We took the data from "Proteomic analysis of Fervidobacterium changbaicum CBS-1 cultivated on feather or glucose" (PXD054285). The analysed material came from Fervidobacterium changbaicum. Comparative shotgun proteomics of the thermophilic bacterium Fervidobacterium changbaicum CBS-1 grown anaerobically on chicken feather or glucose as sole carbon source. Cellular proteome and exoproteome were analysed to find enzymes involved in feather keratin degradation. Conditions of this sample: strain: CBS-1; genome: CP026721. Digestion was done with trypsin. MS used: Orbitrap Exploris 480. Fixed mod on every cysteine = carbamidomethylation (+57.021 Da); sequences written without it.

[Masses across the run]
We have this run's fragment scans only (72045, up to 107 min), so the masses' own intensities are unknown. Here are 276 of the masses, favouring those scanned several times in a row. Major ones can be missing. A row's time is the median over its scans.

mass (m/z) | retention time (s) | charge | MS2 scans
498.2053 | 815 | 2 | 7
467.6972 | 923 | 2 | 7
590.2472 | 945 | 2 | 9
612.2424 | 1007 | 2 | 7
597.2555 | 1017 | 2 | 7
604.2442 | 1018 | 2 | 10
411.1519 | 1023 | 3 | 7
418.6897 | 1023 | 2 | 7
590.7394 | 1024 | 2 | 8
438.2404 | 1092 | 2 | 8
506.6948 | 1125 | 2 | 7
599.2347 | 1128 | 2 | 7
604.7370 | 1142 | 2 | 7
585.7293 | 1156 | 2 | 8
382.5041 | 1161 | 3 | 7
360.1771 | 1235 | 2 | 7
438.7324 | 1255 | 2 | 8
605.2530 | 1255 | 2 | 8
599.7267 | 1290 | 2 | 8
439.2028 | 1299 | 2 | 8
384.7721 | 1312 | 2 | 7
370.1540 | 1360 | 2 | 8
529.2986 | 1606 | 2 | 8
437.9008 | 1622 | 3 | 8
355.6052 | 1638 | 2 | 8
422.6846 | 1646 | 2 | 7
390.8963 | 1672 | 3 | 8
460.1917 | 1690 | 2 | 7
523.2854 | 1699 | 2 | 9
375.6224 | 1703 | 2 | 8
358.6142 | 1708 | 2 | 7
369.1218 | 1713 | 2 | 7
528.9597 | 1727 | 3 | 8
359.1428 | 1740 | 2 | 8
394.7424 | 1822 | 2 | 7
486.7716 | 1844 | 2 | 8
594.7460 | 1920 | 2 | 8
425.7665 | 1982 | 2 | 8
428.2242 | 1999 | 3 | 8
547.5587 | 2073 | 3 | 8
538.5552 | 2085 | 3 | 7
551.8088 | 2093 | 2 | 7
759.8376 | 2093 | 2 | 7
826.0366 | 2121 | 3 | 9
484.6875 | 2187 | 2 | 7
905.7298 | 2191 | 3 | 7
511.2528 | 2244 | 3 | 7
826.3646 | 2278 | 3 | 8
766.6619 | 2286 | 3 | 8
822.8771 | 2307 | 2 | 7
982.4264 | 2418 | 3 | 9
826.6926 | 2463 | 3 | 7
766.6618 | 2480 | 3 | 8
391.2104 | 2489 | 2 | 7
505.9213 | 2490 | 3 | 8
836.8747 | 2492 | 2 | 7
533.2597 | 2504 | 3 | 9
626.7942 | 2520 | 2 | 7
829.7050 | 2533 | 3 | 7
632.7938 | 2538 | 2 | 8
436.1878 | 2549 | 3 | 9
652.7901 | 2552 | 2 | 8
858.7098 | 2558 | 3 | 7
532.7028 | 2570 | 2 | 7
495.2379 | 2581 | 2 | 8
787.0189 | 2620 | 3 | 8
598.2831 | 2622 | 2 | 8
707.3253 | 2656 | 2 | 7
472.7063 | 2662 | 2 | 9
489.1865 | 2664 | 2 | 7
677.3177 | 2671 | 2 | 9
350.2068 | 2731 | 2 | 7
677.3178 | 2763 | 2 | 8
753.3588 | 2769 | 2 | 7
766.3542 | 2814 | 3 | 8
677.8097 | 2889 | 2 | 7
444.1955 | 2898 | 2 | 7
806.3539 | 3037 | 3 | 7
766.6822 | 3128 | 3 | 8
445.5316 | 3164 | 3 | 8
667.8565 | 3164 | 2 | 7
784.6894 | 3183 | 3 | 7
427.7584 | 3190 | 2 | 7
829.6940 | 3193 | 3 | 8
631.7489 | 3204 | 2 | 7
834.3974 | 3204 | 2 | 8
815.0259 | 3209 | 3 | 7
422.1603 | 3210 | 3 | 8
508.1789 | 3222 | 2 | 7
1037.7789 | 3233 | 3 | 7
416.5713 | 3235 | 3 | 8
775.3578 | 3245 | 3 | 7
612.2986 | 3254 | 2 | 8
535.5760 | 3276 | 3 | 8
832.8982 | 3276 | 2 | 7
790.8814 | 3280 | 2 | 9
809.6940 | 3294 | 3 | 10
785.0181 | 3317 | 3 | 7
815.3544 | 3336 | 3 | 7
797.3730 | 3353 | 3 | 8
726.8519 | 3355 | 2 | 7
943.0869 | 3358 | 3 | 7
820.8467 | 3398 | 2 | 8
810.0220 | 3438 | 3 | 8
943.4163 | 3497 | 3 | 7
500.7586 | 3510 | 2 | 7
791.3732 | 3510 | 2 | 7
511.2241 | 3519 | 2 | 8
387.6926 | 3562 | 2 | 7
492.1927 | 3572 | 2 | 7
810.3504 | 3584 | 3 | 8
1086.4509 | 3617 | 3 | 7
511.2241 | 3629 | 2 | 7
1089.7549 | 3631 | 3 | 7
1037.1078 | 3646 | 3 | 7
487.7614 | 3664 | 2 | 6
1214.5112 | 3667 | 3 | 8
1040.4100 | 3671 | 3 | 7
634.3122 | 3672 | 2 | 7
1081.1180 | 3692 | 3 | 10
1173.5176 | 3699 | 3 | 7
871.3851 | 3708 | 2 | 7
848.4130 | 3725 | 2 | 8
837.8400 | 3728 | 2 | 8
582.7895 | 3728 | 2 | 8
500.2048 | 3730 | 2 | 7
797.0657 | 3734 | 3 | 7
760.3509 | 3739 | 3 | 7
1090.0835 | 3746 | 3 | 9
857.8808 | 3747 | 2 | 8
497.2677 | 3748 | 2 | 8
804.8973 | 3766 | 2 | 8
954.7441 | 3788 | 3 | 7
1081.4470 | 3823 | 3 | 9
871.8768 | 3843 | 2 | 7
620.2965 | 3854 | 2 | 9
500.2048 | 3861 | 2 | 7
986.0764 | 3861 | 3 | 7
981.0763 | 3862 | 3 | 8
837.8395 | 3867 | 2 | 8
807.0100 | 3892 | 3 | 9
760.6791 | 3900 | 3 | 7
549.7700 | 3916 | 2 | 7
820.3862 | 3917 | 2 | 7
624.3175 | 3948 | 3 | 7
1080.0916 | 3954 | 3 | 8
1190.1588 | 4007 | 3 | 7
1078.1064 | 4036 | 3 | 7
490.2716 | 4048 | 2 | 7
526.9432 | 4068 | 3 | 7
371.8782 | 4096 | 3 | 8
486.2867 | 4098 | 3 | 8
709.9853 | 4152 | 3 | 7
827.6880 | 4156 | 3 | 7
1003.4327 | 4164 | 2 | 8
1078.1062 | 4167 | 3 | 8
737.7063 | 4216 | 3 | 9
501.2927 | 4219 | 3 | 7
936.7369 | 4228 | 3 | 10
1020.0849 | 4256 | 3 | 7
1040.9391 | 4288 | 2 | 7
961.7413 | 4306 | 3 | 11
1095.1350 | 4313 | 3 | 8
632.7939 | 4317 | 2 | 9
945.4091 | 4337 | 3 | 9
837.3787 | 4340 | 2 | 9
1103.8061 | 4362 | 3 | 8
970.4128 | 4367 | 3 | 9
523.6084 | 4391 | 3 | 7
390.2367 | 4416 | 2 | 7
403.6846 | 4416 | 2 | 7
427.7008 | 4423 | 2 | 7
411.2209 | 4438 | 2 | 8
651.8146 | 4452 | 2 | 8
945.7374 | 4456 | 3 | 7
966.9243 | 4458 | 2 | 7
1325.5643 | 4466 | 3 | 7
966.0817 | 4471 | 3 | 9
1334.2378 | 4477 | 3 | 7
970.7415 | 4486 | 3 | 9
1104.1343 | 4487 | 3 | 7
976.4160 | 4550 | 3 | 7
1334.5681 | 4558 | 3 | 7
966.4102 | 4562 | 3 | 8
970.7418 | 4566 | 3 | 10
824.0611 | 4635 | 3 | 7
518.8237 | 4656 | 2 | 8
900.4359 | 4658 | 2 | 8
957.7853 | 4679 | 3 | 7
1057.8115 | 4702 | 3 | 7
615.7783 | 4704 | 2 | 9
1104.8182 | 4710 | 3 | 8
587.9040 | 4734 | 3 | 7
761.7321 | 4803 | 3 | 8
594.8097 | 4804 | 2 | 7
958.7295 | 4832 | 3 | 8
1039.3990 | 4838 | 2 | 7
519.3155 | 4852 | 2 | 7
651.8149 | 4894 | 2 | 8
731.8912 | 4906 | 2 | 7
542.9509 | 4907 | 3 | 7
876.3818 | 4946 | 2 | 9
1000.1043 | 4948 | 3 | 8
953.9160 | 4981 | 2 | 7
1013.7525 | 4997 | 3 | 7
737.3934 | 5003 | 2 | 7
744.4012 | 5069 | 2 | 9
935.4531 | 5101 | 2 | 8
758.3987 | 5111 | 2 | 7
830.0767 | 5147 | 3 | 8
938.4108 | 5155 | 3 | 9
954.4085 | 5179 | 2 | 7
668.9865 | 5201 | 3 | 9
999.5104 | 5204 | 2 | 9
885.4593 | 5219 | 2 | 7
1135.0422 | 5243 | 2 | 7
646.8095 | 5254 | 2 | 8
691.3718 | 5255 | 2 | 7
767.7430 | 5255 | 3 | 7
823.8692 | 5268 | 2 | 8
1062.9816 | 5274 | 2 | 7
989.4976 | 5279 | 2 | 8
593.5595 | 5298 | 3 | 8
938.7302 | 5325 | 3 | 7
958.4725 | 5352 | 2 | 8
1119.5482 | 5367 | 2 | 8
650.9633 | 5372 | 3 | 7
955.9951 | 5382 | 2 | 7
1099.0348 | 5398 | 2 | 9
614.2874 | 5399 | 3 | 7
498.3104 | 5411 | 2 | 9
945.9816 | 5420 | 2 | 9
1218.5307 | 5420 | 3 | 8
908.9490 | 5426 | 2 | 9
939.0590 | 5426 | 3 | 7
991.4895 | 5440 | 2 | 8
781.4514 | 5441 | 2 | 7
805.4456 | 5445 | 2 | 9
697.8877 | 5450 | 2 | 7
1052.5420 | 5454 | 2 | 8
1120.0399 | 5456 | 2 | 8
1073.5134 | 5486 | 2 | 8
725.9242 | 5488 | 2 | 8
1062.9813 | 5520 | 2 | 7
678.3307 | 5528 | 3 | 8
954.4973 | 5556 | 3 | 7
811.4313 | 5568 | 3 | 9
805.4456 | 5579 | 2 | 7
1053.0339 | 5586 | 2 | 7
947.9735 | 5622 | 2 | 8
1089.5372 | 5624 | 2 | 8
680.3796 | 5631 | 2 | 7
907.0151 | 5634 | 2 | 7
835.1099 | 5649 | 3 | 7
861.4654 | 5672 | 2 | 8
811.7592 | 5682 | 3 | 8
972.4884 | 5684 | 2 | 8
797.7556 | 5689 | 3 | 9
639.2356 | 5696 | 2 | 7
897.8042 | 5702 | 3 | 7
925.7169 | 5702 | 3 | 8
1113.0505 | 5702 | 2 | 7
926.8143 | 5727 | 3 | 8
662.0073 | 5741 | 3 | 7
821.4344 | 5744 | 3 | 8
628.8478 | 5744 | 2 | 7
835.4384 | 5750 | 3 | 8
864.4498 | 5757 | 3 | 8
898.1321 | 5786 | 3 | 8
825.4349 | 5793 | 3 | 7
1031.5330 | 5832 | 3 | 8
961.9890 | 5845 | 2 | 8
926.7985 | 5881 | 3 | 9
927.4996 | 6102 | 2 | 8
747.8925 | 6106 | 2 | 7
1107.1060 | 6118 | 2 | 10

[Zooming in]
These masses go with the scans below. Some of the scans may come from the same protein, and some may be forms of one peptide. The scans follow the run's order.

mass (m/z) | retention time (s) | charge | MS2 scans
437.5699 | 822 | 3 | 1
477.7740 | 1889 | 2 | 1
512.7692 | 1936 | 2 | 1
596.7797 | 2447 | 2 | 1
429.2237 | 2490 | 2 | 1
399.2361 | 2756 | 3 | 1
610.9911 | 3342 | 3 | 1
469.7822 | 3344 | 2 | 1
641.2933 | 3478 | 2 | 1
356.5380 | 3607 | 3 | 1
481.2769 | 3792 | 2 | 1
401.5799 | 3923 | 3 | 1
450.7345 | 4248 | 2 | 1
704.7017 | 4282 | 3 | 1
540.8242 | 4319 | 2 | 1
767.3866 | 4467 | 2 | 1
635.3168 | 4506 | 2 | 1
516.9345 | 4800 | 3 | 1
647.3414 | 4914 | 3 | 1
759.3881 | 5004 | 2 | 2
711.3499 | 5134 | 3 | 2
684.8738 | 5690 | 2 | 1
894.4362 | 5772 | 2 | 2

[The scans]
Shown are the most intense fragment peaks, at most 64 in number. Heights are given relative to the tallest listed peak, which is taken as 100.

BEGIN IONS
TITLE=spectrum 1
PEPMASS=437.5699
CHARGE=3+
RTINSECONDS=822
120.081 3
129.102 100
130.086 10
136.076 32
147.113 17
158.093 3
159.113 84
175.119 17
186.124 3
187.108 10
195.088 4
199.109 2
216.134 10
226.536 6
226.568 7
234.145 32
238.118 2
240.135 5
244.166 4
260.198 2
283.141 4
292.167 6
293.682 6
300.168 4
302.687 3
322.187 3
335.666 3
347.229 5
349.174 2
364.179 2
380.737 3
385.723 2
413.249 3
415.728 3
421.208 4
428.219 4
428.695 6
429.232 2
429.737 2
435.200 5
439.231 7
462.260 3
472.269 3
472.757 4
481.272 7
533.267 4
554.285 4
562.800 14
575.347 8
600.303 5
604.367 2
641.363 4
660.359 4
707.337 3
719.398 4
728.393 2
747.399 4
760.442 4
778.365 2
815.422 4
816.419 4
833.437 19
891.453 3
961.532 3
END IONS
Best candidate: SVYKNDEKLSK
Confidence: confident, 99%
Competing matches: -
Fragment ions:
* 147.113 = y1 +K
* 234.145 = y2 +S
* 347.229 = y3 +L
* 604.367 = y5 +EK
* 302.687 = y5++
* 719.398 = y6 +D
* 833.437 = y7 +N
* 961.532 = y8 +K
* 481.272 = y8++
* 562.800 = y9++ +Y
* 187.108 = b2 +SV
* 707.337 = b6
* 129.102 = y1-H2O
* 130.086 = y1-NH3
* 216.134 = y2-H2O
* 293.682 = y5-H2O++
* 815.422 = y7-H2O
* 472.269 = y8-H2O++
* 472.757 = y8-NH3++
* 554.285 = y9-NH3++
* 159.113 = a2
* 292.167 = internal-YK
* 136.076 = imm(Y)

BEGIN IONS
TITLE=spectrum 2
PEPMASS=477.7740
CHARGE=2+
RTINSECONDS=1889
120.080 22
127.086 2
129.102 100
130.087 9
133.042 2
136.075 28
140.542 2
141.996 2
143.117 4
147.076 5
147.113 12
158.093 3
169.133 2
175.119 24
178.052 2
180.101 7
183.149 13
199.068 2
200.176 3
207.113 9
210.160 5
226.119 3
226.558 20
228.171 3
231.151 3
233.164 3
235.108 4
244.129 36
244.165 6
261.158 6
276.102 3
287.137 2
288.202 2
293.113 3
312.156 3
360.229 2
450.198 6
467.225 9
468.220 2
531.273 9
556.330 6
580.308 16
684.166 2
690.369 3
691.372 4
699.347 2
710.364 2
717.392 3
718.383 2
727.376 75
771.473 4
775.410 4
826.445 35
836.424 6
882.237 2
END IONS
Best candidate: KVFLYER
Confidence: fairly confident, 95%
Competing matches: -
Fragment ions:
* 175.119 = y1 +R
* 467.225 = y3 +YE
* 580.308 = y4 +L
* 727.376 = y5 +F
* 826.445 = y6 +V
* 228.171 = b2 +KV
* 158.093 = y1-NH3
* 287.137 = y2-NH3
* 450.198 = y3-NH3
* 210.160 = b2-H2O
* 200.176 = a2
* 233.164 = internal-FL-CO
* 261.158 = internal-FL
* 293.113 = internal-YE
* 360.229 = internal-VFL
* 120.080 = imm(F)
* 136.075 = imm(Y)

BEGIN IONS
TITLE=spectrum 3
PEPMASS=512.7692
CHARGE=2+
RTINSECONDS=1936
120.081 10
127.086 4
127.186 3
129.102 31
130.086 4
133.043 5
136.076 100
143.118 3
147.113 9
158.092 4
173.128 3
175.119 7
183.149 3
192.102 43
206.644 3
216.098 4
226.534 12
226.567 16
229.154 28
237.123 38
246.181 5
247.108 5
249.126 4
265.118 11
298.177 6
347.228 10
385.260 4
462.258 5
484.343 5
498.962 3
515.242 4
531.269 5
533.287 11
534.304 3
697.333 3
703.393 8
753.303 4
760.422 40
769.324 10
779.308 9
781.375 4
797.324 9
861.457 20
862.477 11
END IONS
Best candidate: YTGGLADTVK
Confidence: confident, 99%
Competing matches: -
Fragment ions:
* 147.113 = y1 +K
* 246.181 = y2 +V
* 347.228 = y3 +T
* 462.258 = y4 +D
* 533.287 = y5 +A
* 703.393 = y7 +GL
* 760.422 = y8 +G
* 861.457 = y9 +T
* 265.118 = b2 +YT
* 129.102 = y1-H2O
* 130.086 = y1-NH3
* 229.154 = y2-NH3
* 247.108 = b2-H2O
* 237.123 = a2
* 216.098 = internal-TGG
* 136.076 = imm(Y)

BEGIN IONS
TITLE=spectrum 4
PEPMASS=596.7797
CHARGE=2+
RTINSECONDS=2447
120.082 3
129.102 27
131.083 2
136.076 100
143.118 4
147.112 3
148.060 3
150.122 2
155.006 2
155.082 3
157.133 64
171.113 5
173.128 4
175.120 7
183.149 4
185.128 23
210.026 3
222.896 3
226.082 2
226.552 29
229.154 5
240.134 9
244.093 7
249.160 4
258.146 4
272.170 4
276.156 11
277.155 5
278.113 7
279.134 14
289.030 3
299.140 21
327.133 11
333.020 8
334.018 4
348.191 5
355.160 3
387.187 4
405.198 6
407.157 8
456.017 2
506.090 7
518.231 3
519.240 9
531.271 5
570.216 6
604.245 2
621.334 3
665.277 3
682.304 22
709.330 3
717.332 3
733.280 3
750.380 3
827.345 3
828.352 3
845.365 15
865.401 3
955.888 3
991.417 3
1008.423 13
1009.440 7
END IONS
Best candidate: ALYYYNEKE
Confidence: confident, 99%
Competing matches: -
Fragment ions:
* 148.060 = y1 +E
* 276.156 = y2 +K
* 405.198 = y3 +E
* 519.240 = y4 +N
* 682.304 = y5 +Y
* 845.365 = y6 +Y
* 1008.423 = y7 +Y
* 185.128 = b2 +AL
* 348.191 = b3 +Y
* 258.146 = y2-H2O
* 387.187 = y3-H2O
* 665.277 = y5-NH3
* 827.345 = y6-H2O
* 157.133 = a2
* 226.082 = internal-NE-H2O
* 244.093 = internal-NE
* 249.160 = internal-LY-CO
* 277.155 = internal-LY
* 278.113 = internal-YN
* 299.140 = internal-YY-CO
* 327.133 = internal-YY
* 407.157 = internal-YNE
* 570.216 = internal-YYNE
* 136.076 = imm(Y)
* 828.352 = y6-H2O isotope

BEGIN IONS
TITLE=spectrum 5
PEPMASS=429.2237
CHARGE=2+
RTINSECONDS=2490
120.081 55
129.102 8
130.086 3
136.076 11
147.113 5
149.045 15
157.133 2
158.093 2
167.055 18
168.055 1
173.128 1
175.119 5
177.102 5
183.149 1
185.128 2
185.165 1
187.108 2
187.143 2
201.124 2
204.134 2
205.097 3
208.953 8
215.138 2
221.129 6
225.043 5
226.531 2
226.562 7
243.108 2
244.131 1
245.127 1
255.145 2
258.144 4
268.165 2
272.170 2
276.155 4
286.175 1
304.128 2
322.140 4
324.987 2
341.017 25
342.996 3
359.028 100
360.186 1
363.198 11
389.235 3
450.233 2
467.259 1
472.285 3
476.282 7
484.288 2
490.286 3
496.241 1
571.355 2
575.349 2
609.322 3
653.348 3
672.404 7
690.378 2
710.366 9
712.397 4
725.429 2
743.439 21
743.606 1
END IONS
Best candidate: FGYTIEK
Confidence: confident, 99%
Competing matches: -
Fragment ions:
* 147.113 = y1 +K
* 276.155 = y2 +E
* 389.235 = y3 +I
* 490.286 = y4 +T
* 653.348 = y5 +Y
* 710.366 = y6 +G
* 205.097 = b2 +FG
* 129.102 = y1-H2O
* 130.086 = y1-NH3
* 258.144 = y2-H2O
* 177.102 = a2
* 304.128 = internal-GYT-H2O
* 322.140 = internal-GYT
* 120.081 = imm(F)
* 136.076 = imm(Y)
Further peaks fit a co-eluting peptide: KINQLDVITSR (3+), giving y1 175.119, y3 363.198, y4 476.282, b4 484.288, y5 575.349, y6 690.378, b6 712.397

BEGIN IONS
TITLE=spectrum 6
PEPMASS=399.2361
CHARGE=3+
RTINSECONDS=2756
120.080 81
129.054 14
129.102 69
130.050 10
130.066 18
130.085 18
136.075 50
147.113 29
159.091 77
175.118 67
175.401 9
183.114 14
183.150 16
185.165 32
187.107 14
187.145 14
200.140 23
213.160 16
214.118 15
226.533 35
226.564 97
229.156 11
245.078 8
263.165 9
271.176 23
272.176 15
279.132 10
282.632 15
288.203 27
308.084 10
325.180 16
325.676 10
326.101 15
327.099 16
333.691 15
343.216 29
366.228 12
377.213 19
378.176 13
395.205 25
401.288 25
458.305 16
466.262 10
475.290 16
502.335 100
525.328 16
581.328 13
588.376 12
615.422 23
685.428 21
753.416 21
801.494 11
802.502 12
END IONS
Best candidate: KEHWITLIR
Confidence: confident, 99%
Competing matches: -
Fragment ions:
* 175.118 = y1 +R
* 288.203 = y2 +I
* 401.288 = y3 +L
* 502.335 = y4 +T
* 615.422 = y5 +I
* 801.494 = y6 +W
* 395.205 = b3 +KEH
* 271.176 = y2-NH3
* 378.176 = b3-NH3
* 282.632 = b4-NH3++
* 159.091 = imm(W)

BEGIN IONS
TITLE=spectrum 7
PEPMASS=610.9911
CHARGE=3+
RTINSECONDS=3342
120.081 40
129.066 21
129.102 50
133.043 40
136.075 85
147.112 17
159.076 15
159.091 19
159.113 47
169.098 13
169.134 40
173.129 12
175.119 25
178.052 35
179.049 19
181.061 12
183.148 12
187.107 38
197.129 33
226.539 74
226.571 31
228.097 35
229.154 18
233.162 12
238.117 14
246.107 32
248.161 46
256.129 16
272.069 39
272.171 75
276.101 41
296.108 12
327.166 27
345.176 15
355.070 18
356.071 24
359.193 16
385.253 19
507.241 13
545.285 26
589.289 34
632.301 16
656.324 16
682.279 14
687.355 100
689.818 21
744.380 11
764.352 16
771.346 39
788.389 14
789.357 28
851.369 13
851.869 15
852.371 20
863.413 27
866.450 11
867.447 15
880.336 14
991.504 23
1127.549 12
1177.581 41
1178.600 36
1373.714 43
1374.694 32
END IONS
Best candidate: VSSAIPVWKENLGSDTK
Confidence: confident, 99%
Competing matches: -
Fragment ions:
* 147.112 = y1 +K
* 248.161 = y2 +T
* 507.241 = y5 +GSD
* 863.413 = y8 +ENL
* 991.504 = y9 +K
* 1177.581 = y10 +W
* 589.289 = y10++
* 1373.714 = y12 +PV
* 687.355 = y12++
* 866.450 = y16++
* 187.107 = b2 +VS
* 345.176 = b4 +SA
* 129.102 = y1-H2O
* 169.098 = b2-H2O
* 256.129 = b3-H2O
* 327.166 = b4-H2O
* 159.113 = a2
* 228.097 = internal-SSA-H2O
* 246.107 = internal-SSA
* 359.193 = internal-SSAI
* 159.091 = imm(W)

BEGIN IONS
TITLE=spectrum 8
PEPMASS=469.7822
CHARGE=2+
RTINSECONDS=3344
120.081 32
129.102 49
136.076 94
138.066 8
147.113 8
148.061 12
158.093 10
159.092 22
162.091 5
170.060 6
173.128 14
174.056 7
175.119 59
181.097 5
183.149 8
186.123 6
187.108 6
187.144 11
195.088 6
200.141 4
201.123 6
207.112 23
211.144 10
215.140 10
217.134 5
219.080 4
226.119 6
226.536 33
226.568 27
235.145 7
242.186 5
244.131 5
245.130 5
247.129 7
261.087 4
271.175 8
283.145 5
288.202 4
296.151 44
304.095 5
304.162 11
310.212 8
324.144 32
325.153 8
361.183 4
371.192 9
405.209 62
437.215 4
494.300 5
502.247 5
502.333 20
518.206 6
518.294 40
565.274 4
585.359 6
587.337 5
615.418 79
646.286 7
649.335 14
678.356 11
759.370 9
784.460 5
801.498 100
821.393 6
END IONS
Compared with scan 6, this peptide measures about 257.14 Da lighter. The peaks in common include scan 6's y1, y2, y4, y5 and y6.
Best candidate: HWITLIR
Confidence: confident, 98%
Competing matches: -
Fragment ions:
* 175.119 = y1 +R
* 288.202 = y2 +I
* 502.333 = y4 +TL
* 615.418 = y5 +I
* 801.498 = y6 +W
* 324.144 = b2 +HW
* 158.093 = y1-NH3
* 271.175 = y2-NH3
* 784.460 = y6-NH3
* 296.151 = a2
* 159.092 = imm(W)

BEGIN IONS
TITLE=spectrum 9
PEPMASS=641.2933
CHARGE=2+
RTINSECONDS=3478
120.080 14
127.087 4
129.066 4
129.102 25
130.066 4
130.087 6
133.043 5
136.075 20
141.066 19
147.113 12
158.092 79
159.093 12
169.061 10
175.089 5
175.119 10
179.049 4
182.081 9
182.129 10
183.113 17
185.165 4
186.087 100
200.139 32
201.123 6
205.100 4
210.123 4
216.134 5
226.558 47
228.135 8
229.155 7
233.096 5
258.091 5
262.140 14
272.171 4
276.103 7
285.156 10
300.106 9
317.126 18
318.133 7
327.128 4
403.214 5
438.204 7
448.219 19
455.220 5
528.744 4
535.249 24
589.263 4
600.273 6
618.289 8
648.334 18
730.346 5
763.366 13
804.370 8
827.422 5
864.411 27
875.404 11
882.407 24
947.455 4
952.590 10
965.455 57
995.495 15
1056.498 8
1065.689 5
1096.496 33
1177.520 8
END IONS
Best candidate: NAMTTDLSWDK
Confidence: confident, 99%
Competing matches: -
Fragment ions:
* 147.113 = y1 +K
* 262.140 = y2 +D
* 448.219 = y3 +W
* 535.249 = y4 +S
* 648.334 = y5 +L
* 763.366 = y6 +D
* 864.411 = y7 +T
* 965.455 = y8 +T
* 1096.496 = y9 +M
* 186.087 = b2 +NA
* 317.126 = b3 +M
* 129.102 = y1-H2O
* 130.087 = y1-NH3
* 947.455 = y8-H2O
* 169.061 = b2-NH3
* 300.106 = b3-NH3
* 158.092 = a2
* 183.113 = internal-LS-H2O
* 201.123 = internal-LS
* 205.100 = internal-MT-CO
* 233.096 = internal-MT
* 159.093 = imm(W)

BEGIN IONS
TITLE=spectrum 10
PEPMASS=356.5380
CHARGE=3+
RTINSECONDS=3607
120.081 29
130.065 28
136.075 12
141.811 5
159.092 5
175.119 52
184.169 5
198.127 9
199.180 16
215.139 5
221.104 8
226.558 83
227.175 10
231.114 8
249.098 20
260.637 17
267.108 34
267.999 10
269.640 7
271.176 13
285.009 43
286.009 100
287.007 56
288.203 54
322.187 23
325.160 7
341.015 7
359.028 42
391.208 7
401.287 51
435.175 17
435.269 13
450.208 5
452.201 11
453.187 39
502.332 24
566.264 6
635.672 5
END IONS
Compared with scan 6, this peptide measures about 128.09 Da lighter. Shared peaks include scan 6's y1, y2, y3 and y4. Moved by the same mass: that scan's b3 to 267.108 (b2 here).
Best candidate: EHWITLIR
Confidence: confident, 99%
Competing matches: -
Fragment ions:
* 175.119 = y1 +R
* 288.203 = y2 +I
* 401.287 = y3 +L
* 502.332 = y4 +T
* 267.108 = b2 +EH
* 453.187 = b3 +W
* 271.176 = y2-NH3
* 249.098 = b2-H2O
* 435.175 = b3-H2O
* 325.160 = b5-H2O++
* 159.092 = imm(W)

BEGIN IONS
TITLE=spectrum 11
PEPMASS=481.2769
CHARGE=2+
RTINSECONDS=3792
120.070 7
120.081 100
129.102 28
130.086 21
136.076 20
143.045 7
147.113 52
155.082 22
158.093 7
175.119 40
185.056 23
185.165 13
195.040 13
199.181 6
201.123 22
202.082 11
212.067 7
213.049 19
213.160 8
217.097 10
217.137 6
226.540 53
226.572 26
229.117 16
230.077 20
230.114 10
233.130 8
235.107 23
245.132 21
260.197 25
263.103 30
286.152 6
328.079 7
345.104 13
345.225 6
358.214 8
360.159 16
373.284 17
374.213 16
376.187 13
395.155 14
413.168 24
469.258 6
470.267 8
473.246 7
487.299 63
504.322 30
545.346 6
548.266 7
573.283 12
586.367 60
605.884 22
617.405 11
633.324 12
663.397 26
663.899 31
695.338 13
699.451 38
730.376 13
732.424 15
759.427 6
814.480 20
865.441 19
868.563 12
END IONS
Best candidate: FDIVLAQR
Confidence: confident, 99%
Competing matches: -
Fragment ions:
* 175.119 = y1 +R
* 374.213 = y3 +AQ
* 487.299 = y4 +L
* 586.367 = y5 +V
* 699.451 = y6 +I
* 814.480 = y7 +D
* 263.103 = b2 +FD
* 376.187 = b3 +I
* 158.093 = y1-NH3
* 286.152 = y2-NH3
* 470.267 = y4-NH3
* 235.107 = a2
* 120.081 = imm(F)

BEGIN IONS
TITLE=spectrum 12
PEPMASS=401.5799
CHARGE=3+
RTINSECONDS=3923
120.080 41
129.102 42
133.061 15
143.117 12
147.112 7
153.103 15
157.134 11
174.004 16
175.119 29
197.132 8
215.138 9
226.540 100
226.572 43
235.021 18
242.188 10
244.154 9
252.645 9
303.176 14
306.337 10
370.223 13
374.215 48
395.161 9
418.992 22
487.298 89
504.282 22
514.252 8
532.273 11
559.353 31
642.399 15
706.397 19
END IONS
Relative to scan 11, the neutral mass is about 241.18 Da heavier. Recurring here: that scan's y1, y3 and y4. Shifted by that mass: that scan's b2 to 504.282 (b4 here).
Best candidate: LKFDIVLAQR
Confidence: confident, 99%
Competing matches: -
Fragment ions:
* 175.119 = y1 +R
* 303.176 = y2 +Q
* 374.215 = y3 +A
* 487.298 = y4 +L
* 244.154 = y4++
* 242.188 = b2 +LK
* 504.282 = b4 +FD
* 252.645 = b4++
* 120.080 = imm(F)

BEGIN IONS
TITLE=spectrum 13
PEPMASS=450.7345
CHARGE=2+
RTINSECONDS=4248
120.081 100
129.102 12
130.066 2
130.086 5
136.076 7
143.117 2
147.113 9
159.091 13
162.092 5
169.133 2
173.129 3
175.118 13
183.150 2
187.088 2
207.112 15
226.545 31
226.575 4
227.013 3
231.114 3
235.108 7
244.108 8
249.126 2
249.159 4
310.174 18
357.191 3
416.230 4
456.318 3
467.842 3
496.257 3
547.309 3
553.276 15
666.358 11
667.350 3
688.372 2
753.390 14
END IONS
Best candidate: FSIGWYK
Confidence: confident, 99%
Competing matches: -
Fragment ions:
* 147.113 = y1 +K
* 310.174 = y2 +Y
* 496.257 = y3 +W
* 553.276 = y4 +G
* 666.358 = y5 +I
* 753.390 = y6 +S
* 235.108 = b2 +FS
* 129.102 = y1-H2O
* 130.086 = y1-NH3
* 207.112 = a2
* 244.108 = internal-GW
* 357.191 = internal-IGW
* 120.081 = imm(F)
* 136.076 = imm(Y)
* 159.091 = imm(W)

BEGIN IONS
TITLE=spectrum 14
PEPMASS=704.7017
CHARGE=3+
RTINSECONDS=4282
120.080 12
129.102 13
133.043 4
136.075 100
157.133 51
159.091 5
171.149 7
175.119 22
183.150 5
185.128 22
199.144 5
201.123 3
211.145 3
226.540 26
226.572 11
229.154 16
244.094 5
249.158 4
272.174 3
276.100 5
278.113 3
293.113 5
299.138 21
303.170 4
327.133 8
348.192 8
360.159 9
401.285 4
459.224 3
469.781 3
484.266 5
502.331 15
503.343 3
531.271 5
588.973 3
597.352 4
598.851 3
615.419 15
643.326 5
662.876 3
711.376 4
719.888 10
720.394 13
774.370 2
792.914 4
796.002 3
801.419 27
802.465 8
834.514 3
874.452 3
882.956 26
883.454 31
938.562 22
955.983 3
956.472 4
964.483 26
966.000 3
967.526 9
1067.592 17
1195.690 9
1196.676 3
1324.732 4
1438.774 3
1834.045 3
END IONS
Against scan 6, the neutral mass is about 916.40 Da heavier. The peaks in common include that scan's y1, y3, y4 and y5.
Best candidate: ALYYYNEKEHWITLIR
Confidence: confident, 99%
Competing matches: -
Fragment ions:
* 175.119 = y1 +R
* 401.285 = y3 +LI
* 502.331 = y4 +T
* 615.419 = y5 +I
* 938.562 = y7 +HW
* 469.781 = y7++
* 1067.592 = y8 +E
* 1195.690 = y9 +K
* 1324.732 = y10 +E
* 662.876 = y10++
* 1438.774 = y11 +N
* 719.888 = y11++
* 801.419 = y12++ +Y
* 882.956 = y13++ +Y
* 588.973 = y13+++
* 964.483 = y14++ +Y
* 643.326 = y14+++
* 185.128 = b2 +AL
* 348.192 = b3 +Y
* 711.376 = y11-NH3++
* 792.914 = y12-NH3++
* 874.452 = y13-NH3++
* 955.983 = y14-NH3++
* 157.133 = a2
* 244.094 = internal-NE
* 278.113 = internal-YN
* 299.138 = internal-YY-CO
* 327.133 = internal-YY
* 136.075 = imm(Y)
* 159.091 = imm(W)
* 720.394 = y11++ isotope
* 883.454 = y13++ isotope

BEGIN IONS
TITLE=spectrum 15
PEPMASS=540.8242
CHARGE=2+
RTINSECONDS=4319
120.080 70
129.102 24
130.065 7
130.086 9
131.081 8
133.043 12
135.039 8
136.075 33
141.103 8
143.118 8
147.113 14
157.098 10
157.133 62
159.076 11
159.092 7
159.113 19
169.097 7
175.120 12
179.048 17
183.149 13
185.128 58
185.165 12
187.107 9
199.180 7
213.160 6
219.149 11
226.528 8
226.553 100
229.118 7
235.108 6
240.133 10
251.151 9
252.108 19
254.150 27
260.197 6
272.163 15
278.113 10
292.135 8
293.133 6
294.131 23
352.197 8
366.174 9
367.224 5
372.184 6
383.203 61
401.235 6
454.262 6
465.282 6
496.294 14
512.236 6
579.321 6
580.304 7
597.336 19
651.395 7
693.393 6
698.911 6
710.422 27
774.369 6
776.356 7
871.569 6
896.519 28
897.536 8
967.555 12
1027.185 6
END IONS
Best candidate: IASVLTIHNL
Confidence: confident, 99%
Competing matches: -
Fragment ions:
* 383.203 = y3 +HNL
* 496.294 = y4 +I
* 597.336 = y5 +T
* 710.422 = y6 +L
* 896.519 = y8 +SV
* 967.555 = y9 +A
* 185.128 = b2 +IA
* 272.163 = b3 +S
* 229.118 = y2-NH3
* 366.174 = y3-NH3
* 579.321 = y5-H2O
* 580.304 = y5-NH3
* 693.393 = y6-NH3
* 254.150 = b3-H2O
* 157.133 = a2
* 352.197 = internal-TIH
* 465.282 = internal-LTIH

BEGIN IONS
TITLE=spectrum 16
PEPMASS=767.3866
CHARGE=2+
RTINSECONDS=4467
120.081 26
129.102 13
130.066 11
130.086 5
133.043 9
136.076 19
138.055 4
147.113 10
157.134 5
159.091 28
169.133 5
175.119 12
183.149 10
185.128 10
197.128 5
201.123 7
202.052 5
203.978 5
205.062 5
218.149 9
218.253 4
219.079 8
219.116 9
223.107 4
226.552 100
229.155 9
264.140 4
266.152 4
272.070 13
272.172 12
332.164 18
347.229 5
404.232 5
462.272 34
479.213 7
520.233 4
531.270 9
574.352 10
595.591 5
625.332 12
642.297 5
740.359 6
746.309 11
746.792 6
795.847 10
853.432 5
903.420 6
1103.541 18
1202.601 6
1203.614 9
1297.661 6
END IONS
Best candidate: IAM(+15.99)VSYEVYPFAK
Confidence: confident, 99%
Competing matches: -
Fragment ions:
* 147.113 = y1 +K
* 218.149 = y2 +A
* 462.272 = y4 +PF
* 625.332 = y5 +Y
* 1103.541 = y9
* 1202.601 = y10 +V
* 185.128 = b2 +IA
* 332.164 = b3 +M(+15.99)
* 129.102 = y1-H2O
* 130.086 = y1-NH3
* 201.123 = y2-NH3
* 157.134 = a2
* 479.213 = internal-VSYE
* 120.081 = imm(F)
* 136.076 = imm(Y)
* 1203.614 = y10 isotope

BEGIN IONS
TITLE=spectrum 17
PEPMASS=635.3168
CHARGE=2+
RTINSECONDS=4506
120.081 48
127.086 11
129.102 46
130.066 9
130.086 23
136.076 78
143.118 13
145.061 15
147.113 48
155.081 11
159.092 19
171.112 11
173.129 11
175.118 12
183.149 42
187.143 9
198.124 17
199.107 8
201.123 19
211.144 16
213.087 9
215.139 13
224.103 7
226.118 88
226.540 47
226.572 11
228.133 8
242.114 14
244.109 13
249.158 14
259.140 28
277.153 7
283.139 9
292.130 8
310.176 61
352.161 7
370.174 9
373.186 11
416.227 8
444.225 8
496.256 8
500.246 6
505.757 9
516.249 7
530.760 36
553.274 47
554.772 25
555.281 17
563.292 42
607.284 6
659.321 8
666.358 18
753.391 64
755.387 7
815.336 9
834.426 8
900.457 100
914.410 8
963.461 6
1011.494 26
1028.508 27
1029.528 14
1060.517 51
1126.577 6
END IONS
Against scan 13, the neutral mass is about 369.16 Da heavier. Shared peaks include that scan's y1, y2, y3, y4, y5 and y6.
Best candidate: SGPQFSIGWYK
Confidence: confident, 99%
Competing matches: -
Fragment ions:
* 147.113 = y1 +K
* 310.176 = y2 +Y
* 496.256 = y3 +W
* 553.274 = y4 +G
* 666.358 = y5 +I
* 753.391 = y6 +S
* 900.457 = y7 +F
* 1028.508 = y8 +Q
* 563.292 = y9++ +P
* 145.061 = b2 +SG
* 242.114 = b3 +P
* 370.174 = b4 +Q
* 129.102 = y1-H2O
* 130.086 = y1-NH3
* 1011.494 = y8-NH3
* 505.757 = y8-H2O++
* 554.772 = y9-NH3++
* 224.103 = b3-H2O
* 352.161 = b4-H2O
* 127.086 = internal-GP-CO
* 143.118 = internal-IG-CO
* 155.081 = internal-GP
* 171.112 = internal-IG
* 173.129 = internal-SI-CO
* 198.124 = internal-PQ-CO
* 201.123 = internal-SI
* 226.118 = internal-PQ
* 244.109 = internal-GW
* 283.139 = internal-GPQ
* 373.186 = internal-PQF
* 444.225 = internal-SIGW
* 120.081 = imm(F)
* 136.076 = imm(Y)
* 159.092 = imm(W)

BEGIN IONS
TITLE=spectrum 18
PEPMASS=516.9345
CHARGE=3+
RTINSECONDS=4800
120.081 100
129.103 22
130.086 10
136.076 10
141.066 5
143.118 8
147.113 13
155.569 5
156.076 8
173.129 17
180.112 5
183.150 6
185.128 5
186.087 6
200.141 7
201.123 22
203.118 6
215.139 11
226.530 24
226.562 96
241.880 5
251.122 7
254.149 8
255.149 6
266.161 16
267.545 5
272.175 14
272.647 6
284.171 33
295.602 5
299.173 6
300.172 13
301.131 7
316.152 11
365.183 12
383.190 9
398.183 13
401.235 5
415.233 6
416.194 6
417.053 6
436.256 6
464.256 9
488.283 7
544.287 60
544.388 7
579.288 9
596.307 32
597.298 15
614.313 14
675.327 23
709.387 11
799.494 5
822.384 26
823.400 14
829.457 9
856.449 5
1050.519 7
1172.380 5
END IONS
Best candidate: QGLTVDIFMPYHK
Confidence: confident, 99%
Competing matches: -
Fragment ions:
* 147.113 = y1 +K
* 284.171 = y2 +H
* 544.287 = y4 +PY
* 272.647 = y4++
* 675.327 = y5 +M
* 186.087 = b2 +QG
* 299.173 = b3 +L
* 614.313 = b6 +TVD
* 129.103 = y1-H2O
* 130.086 = y1-NH3
* 266.161 = y2-H2O
* 383.190 = b4-NH3
* 596.307 = b6-H2O
* 709.387 = b7-H2O
* 856.449 = b8-H2O
* 173.129 = internal-TV-CO
* 201.123 = internal-TV
* 215.139 = internal-LT
* 301.131 = internal-YH
* 316.152 = internal-TVD
* 398.183 = internal-PYH
* 120.081 = imm(F)
* 136.076 = imm(Y)

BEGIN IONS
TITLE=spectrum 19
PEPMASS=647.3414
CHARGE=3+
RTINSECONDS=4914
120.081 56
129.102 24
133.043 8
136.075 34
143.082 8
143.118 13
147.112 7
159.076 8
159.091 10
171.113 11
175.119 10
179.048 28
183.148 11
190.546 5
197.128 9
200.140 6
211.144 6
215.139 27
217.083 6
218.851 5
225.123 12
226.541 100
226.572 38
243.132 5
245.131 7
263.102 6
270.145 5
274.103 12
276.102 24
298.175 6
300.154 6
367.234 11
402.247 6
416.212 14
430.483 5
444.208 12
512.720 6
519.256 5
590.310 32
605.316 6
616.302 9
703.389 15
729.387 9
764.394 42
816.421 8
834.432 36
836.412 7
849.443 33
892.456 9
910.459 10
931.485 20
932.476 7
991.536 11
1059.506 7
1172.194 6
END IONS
Best candidate: ELGLPERDVPMIGMINR
Confidence: confident, 99%
Competing matches: -
Fragment ions:
* 175.119 = y1 +R
* 402.247 = y3 +IN
* 590.310 = y5 +GM
* 703.389 = y6 +I
* 834.432 = y7 +M
* 931.485 = y8 +P
* 764.394 = y13++
* 849.443 = y15++ +GL
* 243.132 = b2 +EL
* 300.154 = b3 +G
* 910.459 = b8
* 225.123 = b2-H2O
* 892.456 = b8-H2O
* 215.139 = a2

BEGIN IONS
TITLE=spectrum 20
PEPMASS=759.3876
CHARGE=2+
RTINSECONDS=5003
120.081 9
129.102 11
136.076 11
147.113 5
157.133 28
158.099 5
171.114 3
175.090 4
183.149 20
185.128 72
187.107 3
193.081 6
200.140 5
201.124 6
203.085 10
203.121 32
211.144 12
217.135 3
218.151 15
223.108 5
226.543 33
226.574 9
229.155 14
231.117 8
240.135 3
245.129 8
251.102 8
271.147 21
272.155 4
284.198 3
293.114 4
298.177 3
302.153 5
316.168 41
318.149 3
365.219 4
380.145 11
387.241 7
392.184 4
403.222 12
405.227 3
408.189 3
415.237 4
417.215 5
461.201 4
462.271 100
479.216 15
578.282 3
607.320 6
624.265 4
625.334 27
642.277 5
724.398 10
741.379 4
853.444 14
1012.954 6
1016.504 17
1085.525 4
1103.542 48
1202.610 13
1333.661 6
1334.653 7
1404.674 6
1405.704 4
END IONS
Against scan 16, this peptide measures about 16.00 Da lighter. Recurring here: that scan's b2, y1, y2, y4, y5, y9 and y10. Shifted by that mass: scan 16's b3 to 316.168.
Best candidate: IAMVSYEVYPFAK
Confidence: confident, 99%
Competing matches: -
Fragment ions:
* 147.113 = y1 +K
* 218.151 = y2 +A
* 365.219 = y3 +F
* 462.271 = y4 +P
* 625.334 = y5 +Y
* 724.398 = y6 +V
* 853.444 = y7 +E
* 1016.504 = y8 +Y
* 1103.542 = y9 +S
* 1202.610 = y10 +V
* 1333.661 = y11 +M
* 1404.674 = y12 +A
* 185.128 = b2 +IA
* 316.168 = b3 +M
* 415.237 = b4 +V
* 129.102 = y1-H2O
* 200.140 = y2-H2O
* 201.124 = y2-NH3
* 1085.525 = y9-H2O
* 157.133 = a2
* 387.241 = a4
* 175.090 = internal-AM-CO
* 187.107 = internal-VS
* 203.085 = internal-AM
* 203.121 = internal-MV-CO
* 217.135 = internal-PF-CO
* 223.108 = internal-SY-CO
* 231.117 = internal-MV
* 245.129 = internal-PF
* 251.102 = internal-SY
* 293.114 = internal-YE
* 302.153 = internal-AMV
* 318.149 = internal-MVS
* 380.145 = internal-SYE
* 392.184 = internal-YEV
* 408.189 = internal-YPF
* 479.216 = internal-VSYE
* 120.081 = imm(F)
* 136.076 = imm(Y)

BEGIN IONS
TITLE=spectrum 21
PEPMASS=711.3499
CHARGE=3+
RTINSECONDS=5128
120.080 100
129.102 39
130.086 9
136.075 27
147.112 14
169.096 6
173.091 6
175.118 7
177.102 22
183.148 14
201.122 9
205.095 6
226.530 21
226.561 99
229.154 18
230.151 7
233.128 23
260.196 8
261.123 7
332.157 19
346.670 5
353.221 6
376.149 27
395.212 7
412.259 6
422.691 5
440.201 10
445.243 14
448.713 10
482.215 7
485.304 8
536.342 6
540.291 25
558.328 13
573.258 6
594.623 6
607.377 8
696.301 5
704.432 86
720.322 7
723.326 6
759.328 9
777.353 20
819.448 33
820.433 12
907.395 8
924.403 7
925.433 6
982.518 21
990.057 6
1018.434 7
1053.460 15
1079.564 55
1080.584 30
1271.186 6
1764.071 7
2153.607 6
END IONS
Best candidate: TKDGNGFGFEPYDPAYLLK
Confidence: confident, 99%
Competing matches: -
Fragment ions:
* 147.112 = y1 +K
* 260.196 = y2 +L
* 536.342 = y4 +YL
* 607.377 = y5 +A
* 704.432 = y6 +P
* 819.448 = y7 +D
* 982.518 = y8 +Y
* 1079.564 = y9 +P
* 540.291 = y9++
* 230.151 = b2 +TK
* 173.091 = b3++ +D
* 573.258 = b6 +GNG
* 720.322 = b7 +F
* 777.353 = b8 +G
* 924.403 = b9 +F
* 1053.460 = b10 +E
* 129.102 = y1-H2O
* 130.086 = y1-NH3
* 759.328 = b8-H2O
* 907.395 = b9-NH3
* 169.096 = internal-PA
* 177.102 = internal-GF-CO
* 205.095 = internal-GF
* 233.128 = internal-PY-CO
* 261.123 = internal-PY
* 332.157 = internal-PAY
* 376.149 = internal-PYD
* 445.243 = internal-PAYL
* 558.328 = internal-PAYLL
* 120.080 = imm(F)
* 136.075 = imm(Y)

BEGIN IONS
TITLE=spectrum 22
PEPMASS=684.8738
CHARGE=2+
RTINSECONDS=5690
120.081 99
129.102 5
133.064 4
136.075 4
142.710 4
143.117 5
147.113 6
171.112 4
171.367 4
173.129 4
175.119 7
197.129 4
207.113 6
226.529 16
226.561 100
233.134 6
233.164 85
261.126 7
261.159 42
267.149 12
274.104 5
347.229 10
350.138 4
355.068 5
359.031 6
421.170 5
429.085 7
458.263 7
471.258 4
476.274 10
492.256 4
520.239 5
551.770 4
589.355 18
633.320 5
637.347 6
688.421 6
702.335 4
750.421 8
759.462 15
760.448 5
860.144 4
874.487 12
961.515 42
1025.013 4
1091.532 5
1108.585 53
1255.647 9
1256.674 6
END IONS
Best candidate: IFFSDAVLESIK
Confidence: confident, 99%
Competing matches: -
Fragment ions:
* 147.113 = y1 +K
* 347.229 = y3 +SI
* 476.274 = y4 +E
* 589.355 = y5 +L
* 688.421 = y6 +V
* 759.462 = y7 +A
* 874.487 = y8 +D
* 961.515 = y9 +S
* 1108.585 = y10 +F
* 1255.647 = y11 +F
* 261.159 = b2 +IF
* 129.102 = y1-H2O
* 458.263 = y4-H2O
* 1091.532 = b10-H2O
* 233.164 = a2
* 143.117 = internal-AV-CO
* 171.112 = internal-AV
* 274.104 = internal-SDA
* 421.170 = internal-FSDA
* 120.081 = imm(F)

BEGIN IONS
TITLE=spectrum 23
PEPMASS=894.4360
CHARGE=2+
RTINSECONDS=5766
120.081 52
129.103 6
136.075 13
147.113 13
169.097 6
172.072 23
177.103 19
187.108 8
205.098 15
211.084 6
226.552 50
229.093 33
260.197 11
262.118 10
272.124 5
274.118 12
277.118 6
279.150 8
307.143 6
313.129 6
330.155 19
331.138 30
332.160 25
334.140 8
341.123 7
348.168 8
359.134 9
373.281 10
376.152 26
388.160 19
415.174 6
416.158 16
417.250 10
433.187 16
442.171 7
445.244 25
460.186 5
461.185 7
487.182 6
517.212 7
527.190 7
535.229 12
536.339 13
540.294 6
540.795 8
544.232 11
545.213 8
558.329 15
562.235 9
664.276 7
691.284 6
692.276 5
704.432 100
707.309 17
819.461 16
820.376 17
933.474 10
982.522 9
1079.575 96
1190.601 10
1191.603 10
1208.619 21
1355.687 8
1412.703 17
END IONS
Compared with scan 21, this peptide measures about 344.17 Da lighter. Shared peaks include scan 21's y1, y2, y4, y6, y7, y8, y9 and y9++. Shifted by that mass: scan 21's b6 to 229.093 (b3 here), b8 to 433.187 (b5 here).
Best candidate: GNGFGFEPYDPAYLLK
Confidence: confident, 99%
Competing matches: -
Fragment ions:
* 147.113 = y1 +K
* 260.197 = y2 +L
* 373.281 = y3 +L
* 536.339 = y4 +Y
* 704.432 = y6 +PA
* 819.461 = y7 +D
* 982.522 = y8 +Y
* 1079.575 = y9 +P
* 540.294 = y9++
* 1208.619 = y10 +E
* 1355.687 = y11 +F
* 1412.703 = y12 +G
* 172.072 = b2 +GN
* 229.093 = b3 +G
* 433.187 = b5 +FG
* 129.103 = y1-H2O
* 1190.601 = y10-H2O
* 1191.603 = y10-NH3
* 211.084 = b3-H2O
* 359.134 = b4-NH3
* 415.174 = b5-H2O
* 416.158 = b5-NH3
* 562.235 = b6-H2O
* 691.284 = b7-H2O
* 169.097 = internal-PA
* 177.103 = internal-GF-CO
* 205.098 = internal-GF
* 262.118 = internal-GFG
* 277.118 = internal-FE
* 332.160 = internal-PAY
* 334.140 = internal-GFE
* 376.152 = internal-PYD
* 445.244 = internal-PAYL
* 558.329 = internal-PAYLL
* 120.081 = imm(F)
* 136.075 = imm(Y)
* 540.795 = y9++ isotope

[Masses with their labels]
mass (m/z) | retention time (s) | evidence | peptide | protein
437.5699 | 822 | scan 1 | SVYKNDEKLSK | glgA
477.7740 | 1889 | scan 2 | KVFLYER | Uncharacterized protein (A0ABX5QUP4)
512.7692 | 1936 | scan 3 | YTGGLADTVK | glgA
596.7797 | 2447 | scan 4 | ALYYYNEKE | glgA
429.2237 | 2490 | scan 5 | FGYTIEK | glgA
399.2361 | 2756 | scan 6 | KEHWITLIR | glgA
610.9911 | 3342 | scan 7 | VSSAIPVWKENLGSDTK | Uncharacterized protein (A0ABX5QUP4)
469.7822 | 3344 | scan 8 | HWITLIR | glgA
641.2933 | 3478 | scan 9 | NAMTTDLSWDK | glgA
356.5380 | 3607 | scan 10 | EHWITLIR | glgA
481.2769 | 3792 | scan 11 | FDIVLAQR | glgA
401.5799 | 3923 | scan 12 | LKFDIVLAQR | glgA
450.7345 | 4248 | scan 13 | FSIGWYK | Uncharacterized protein (A0ABX5QUP4)
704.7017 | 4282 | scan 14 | ALYYYNEKEHWITLIR | glgA
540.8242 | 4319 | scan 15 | IASVLTIHNL | glgA
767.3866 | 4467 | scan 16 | IAM(+15.99)VSYEVYPFAK | glgA
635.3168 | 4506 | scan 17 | SGPQFSIGWYK | Uncharacterized protein (A0ABX5QUP4)
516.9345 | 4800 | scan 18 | QGLTVDIFMPYHK | glgA
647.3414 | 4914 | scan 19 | ELGLPERDVPMIGMINR | glgA
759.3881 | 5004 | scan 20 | IAMVSYEVYPFAK | glgA
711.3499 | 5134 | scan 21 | TKDGNGFGFEPYDPAYLLK | glgA
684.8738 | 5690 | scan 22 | IFFSDAVLESIK | glgA
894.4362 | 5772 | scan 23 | GNGFGFEPYDPAYLLK | glgA

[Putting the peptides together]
- Scans 1, 3, 4, 5, 6, 8, 9, 10, 11, 12, 14, 15, 16, 18, 19, 20, 21, 22 and 23: 18 peptides of Glycogen synthase (glgA, A0ABX5QPQ4). These scans cover residues 3-15, 33-45, 54-60, 116-127, 152-172, 290-306, 359-368, 403-412, 418-436 and 441-467 of its 484 residues.
- Scans 2, 7, 13 and 17: 4 peptides of Uncharacterized protein (CBS1_04805, A0ABX5QUP4). These scans cover residues 75-85, 96-112 and 166-172 of its 243 residues.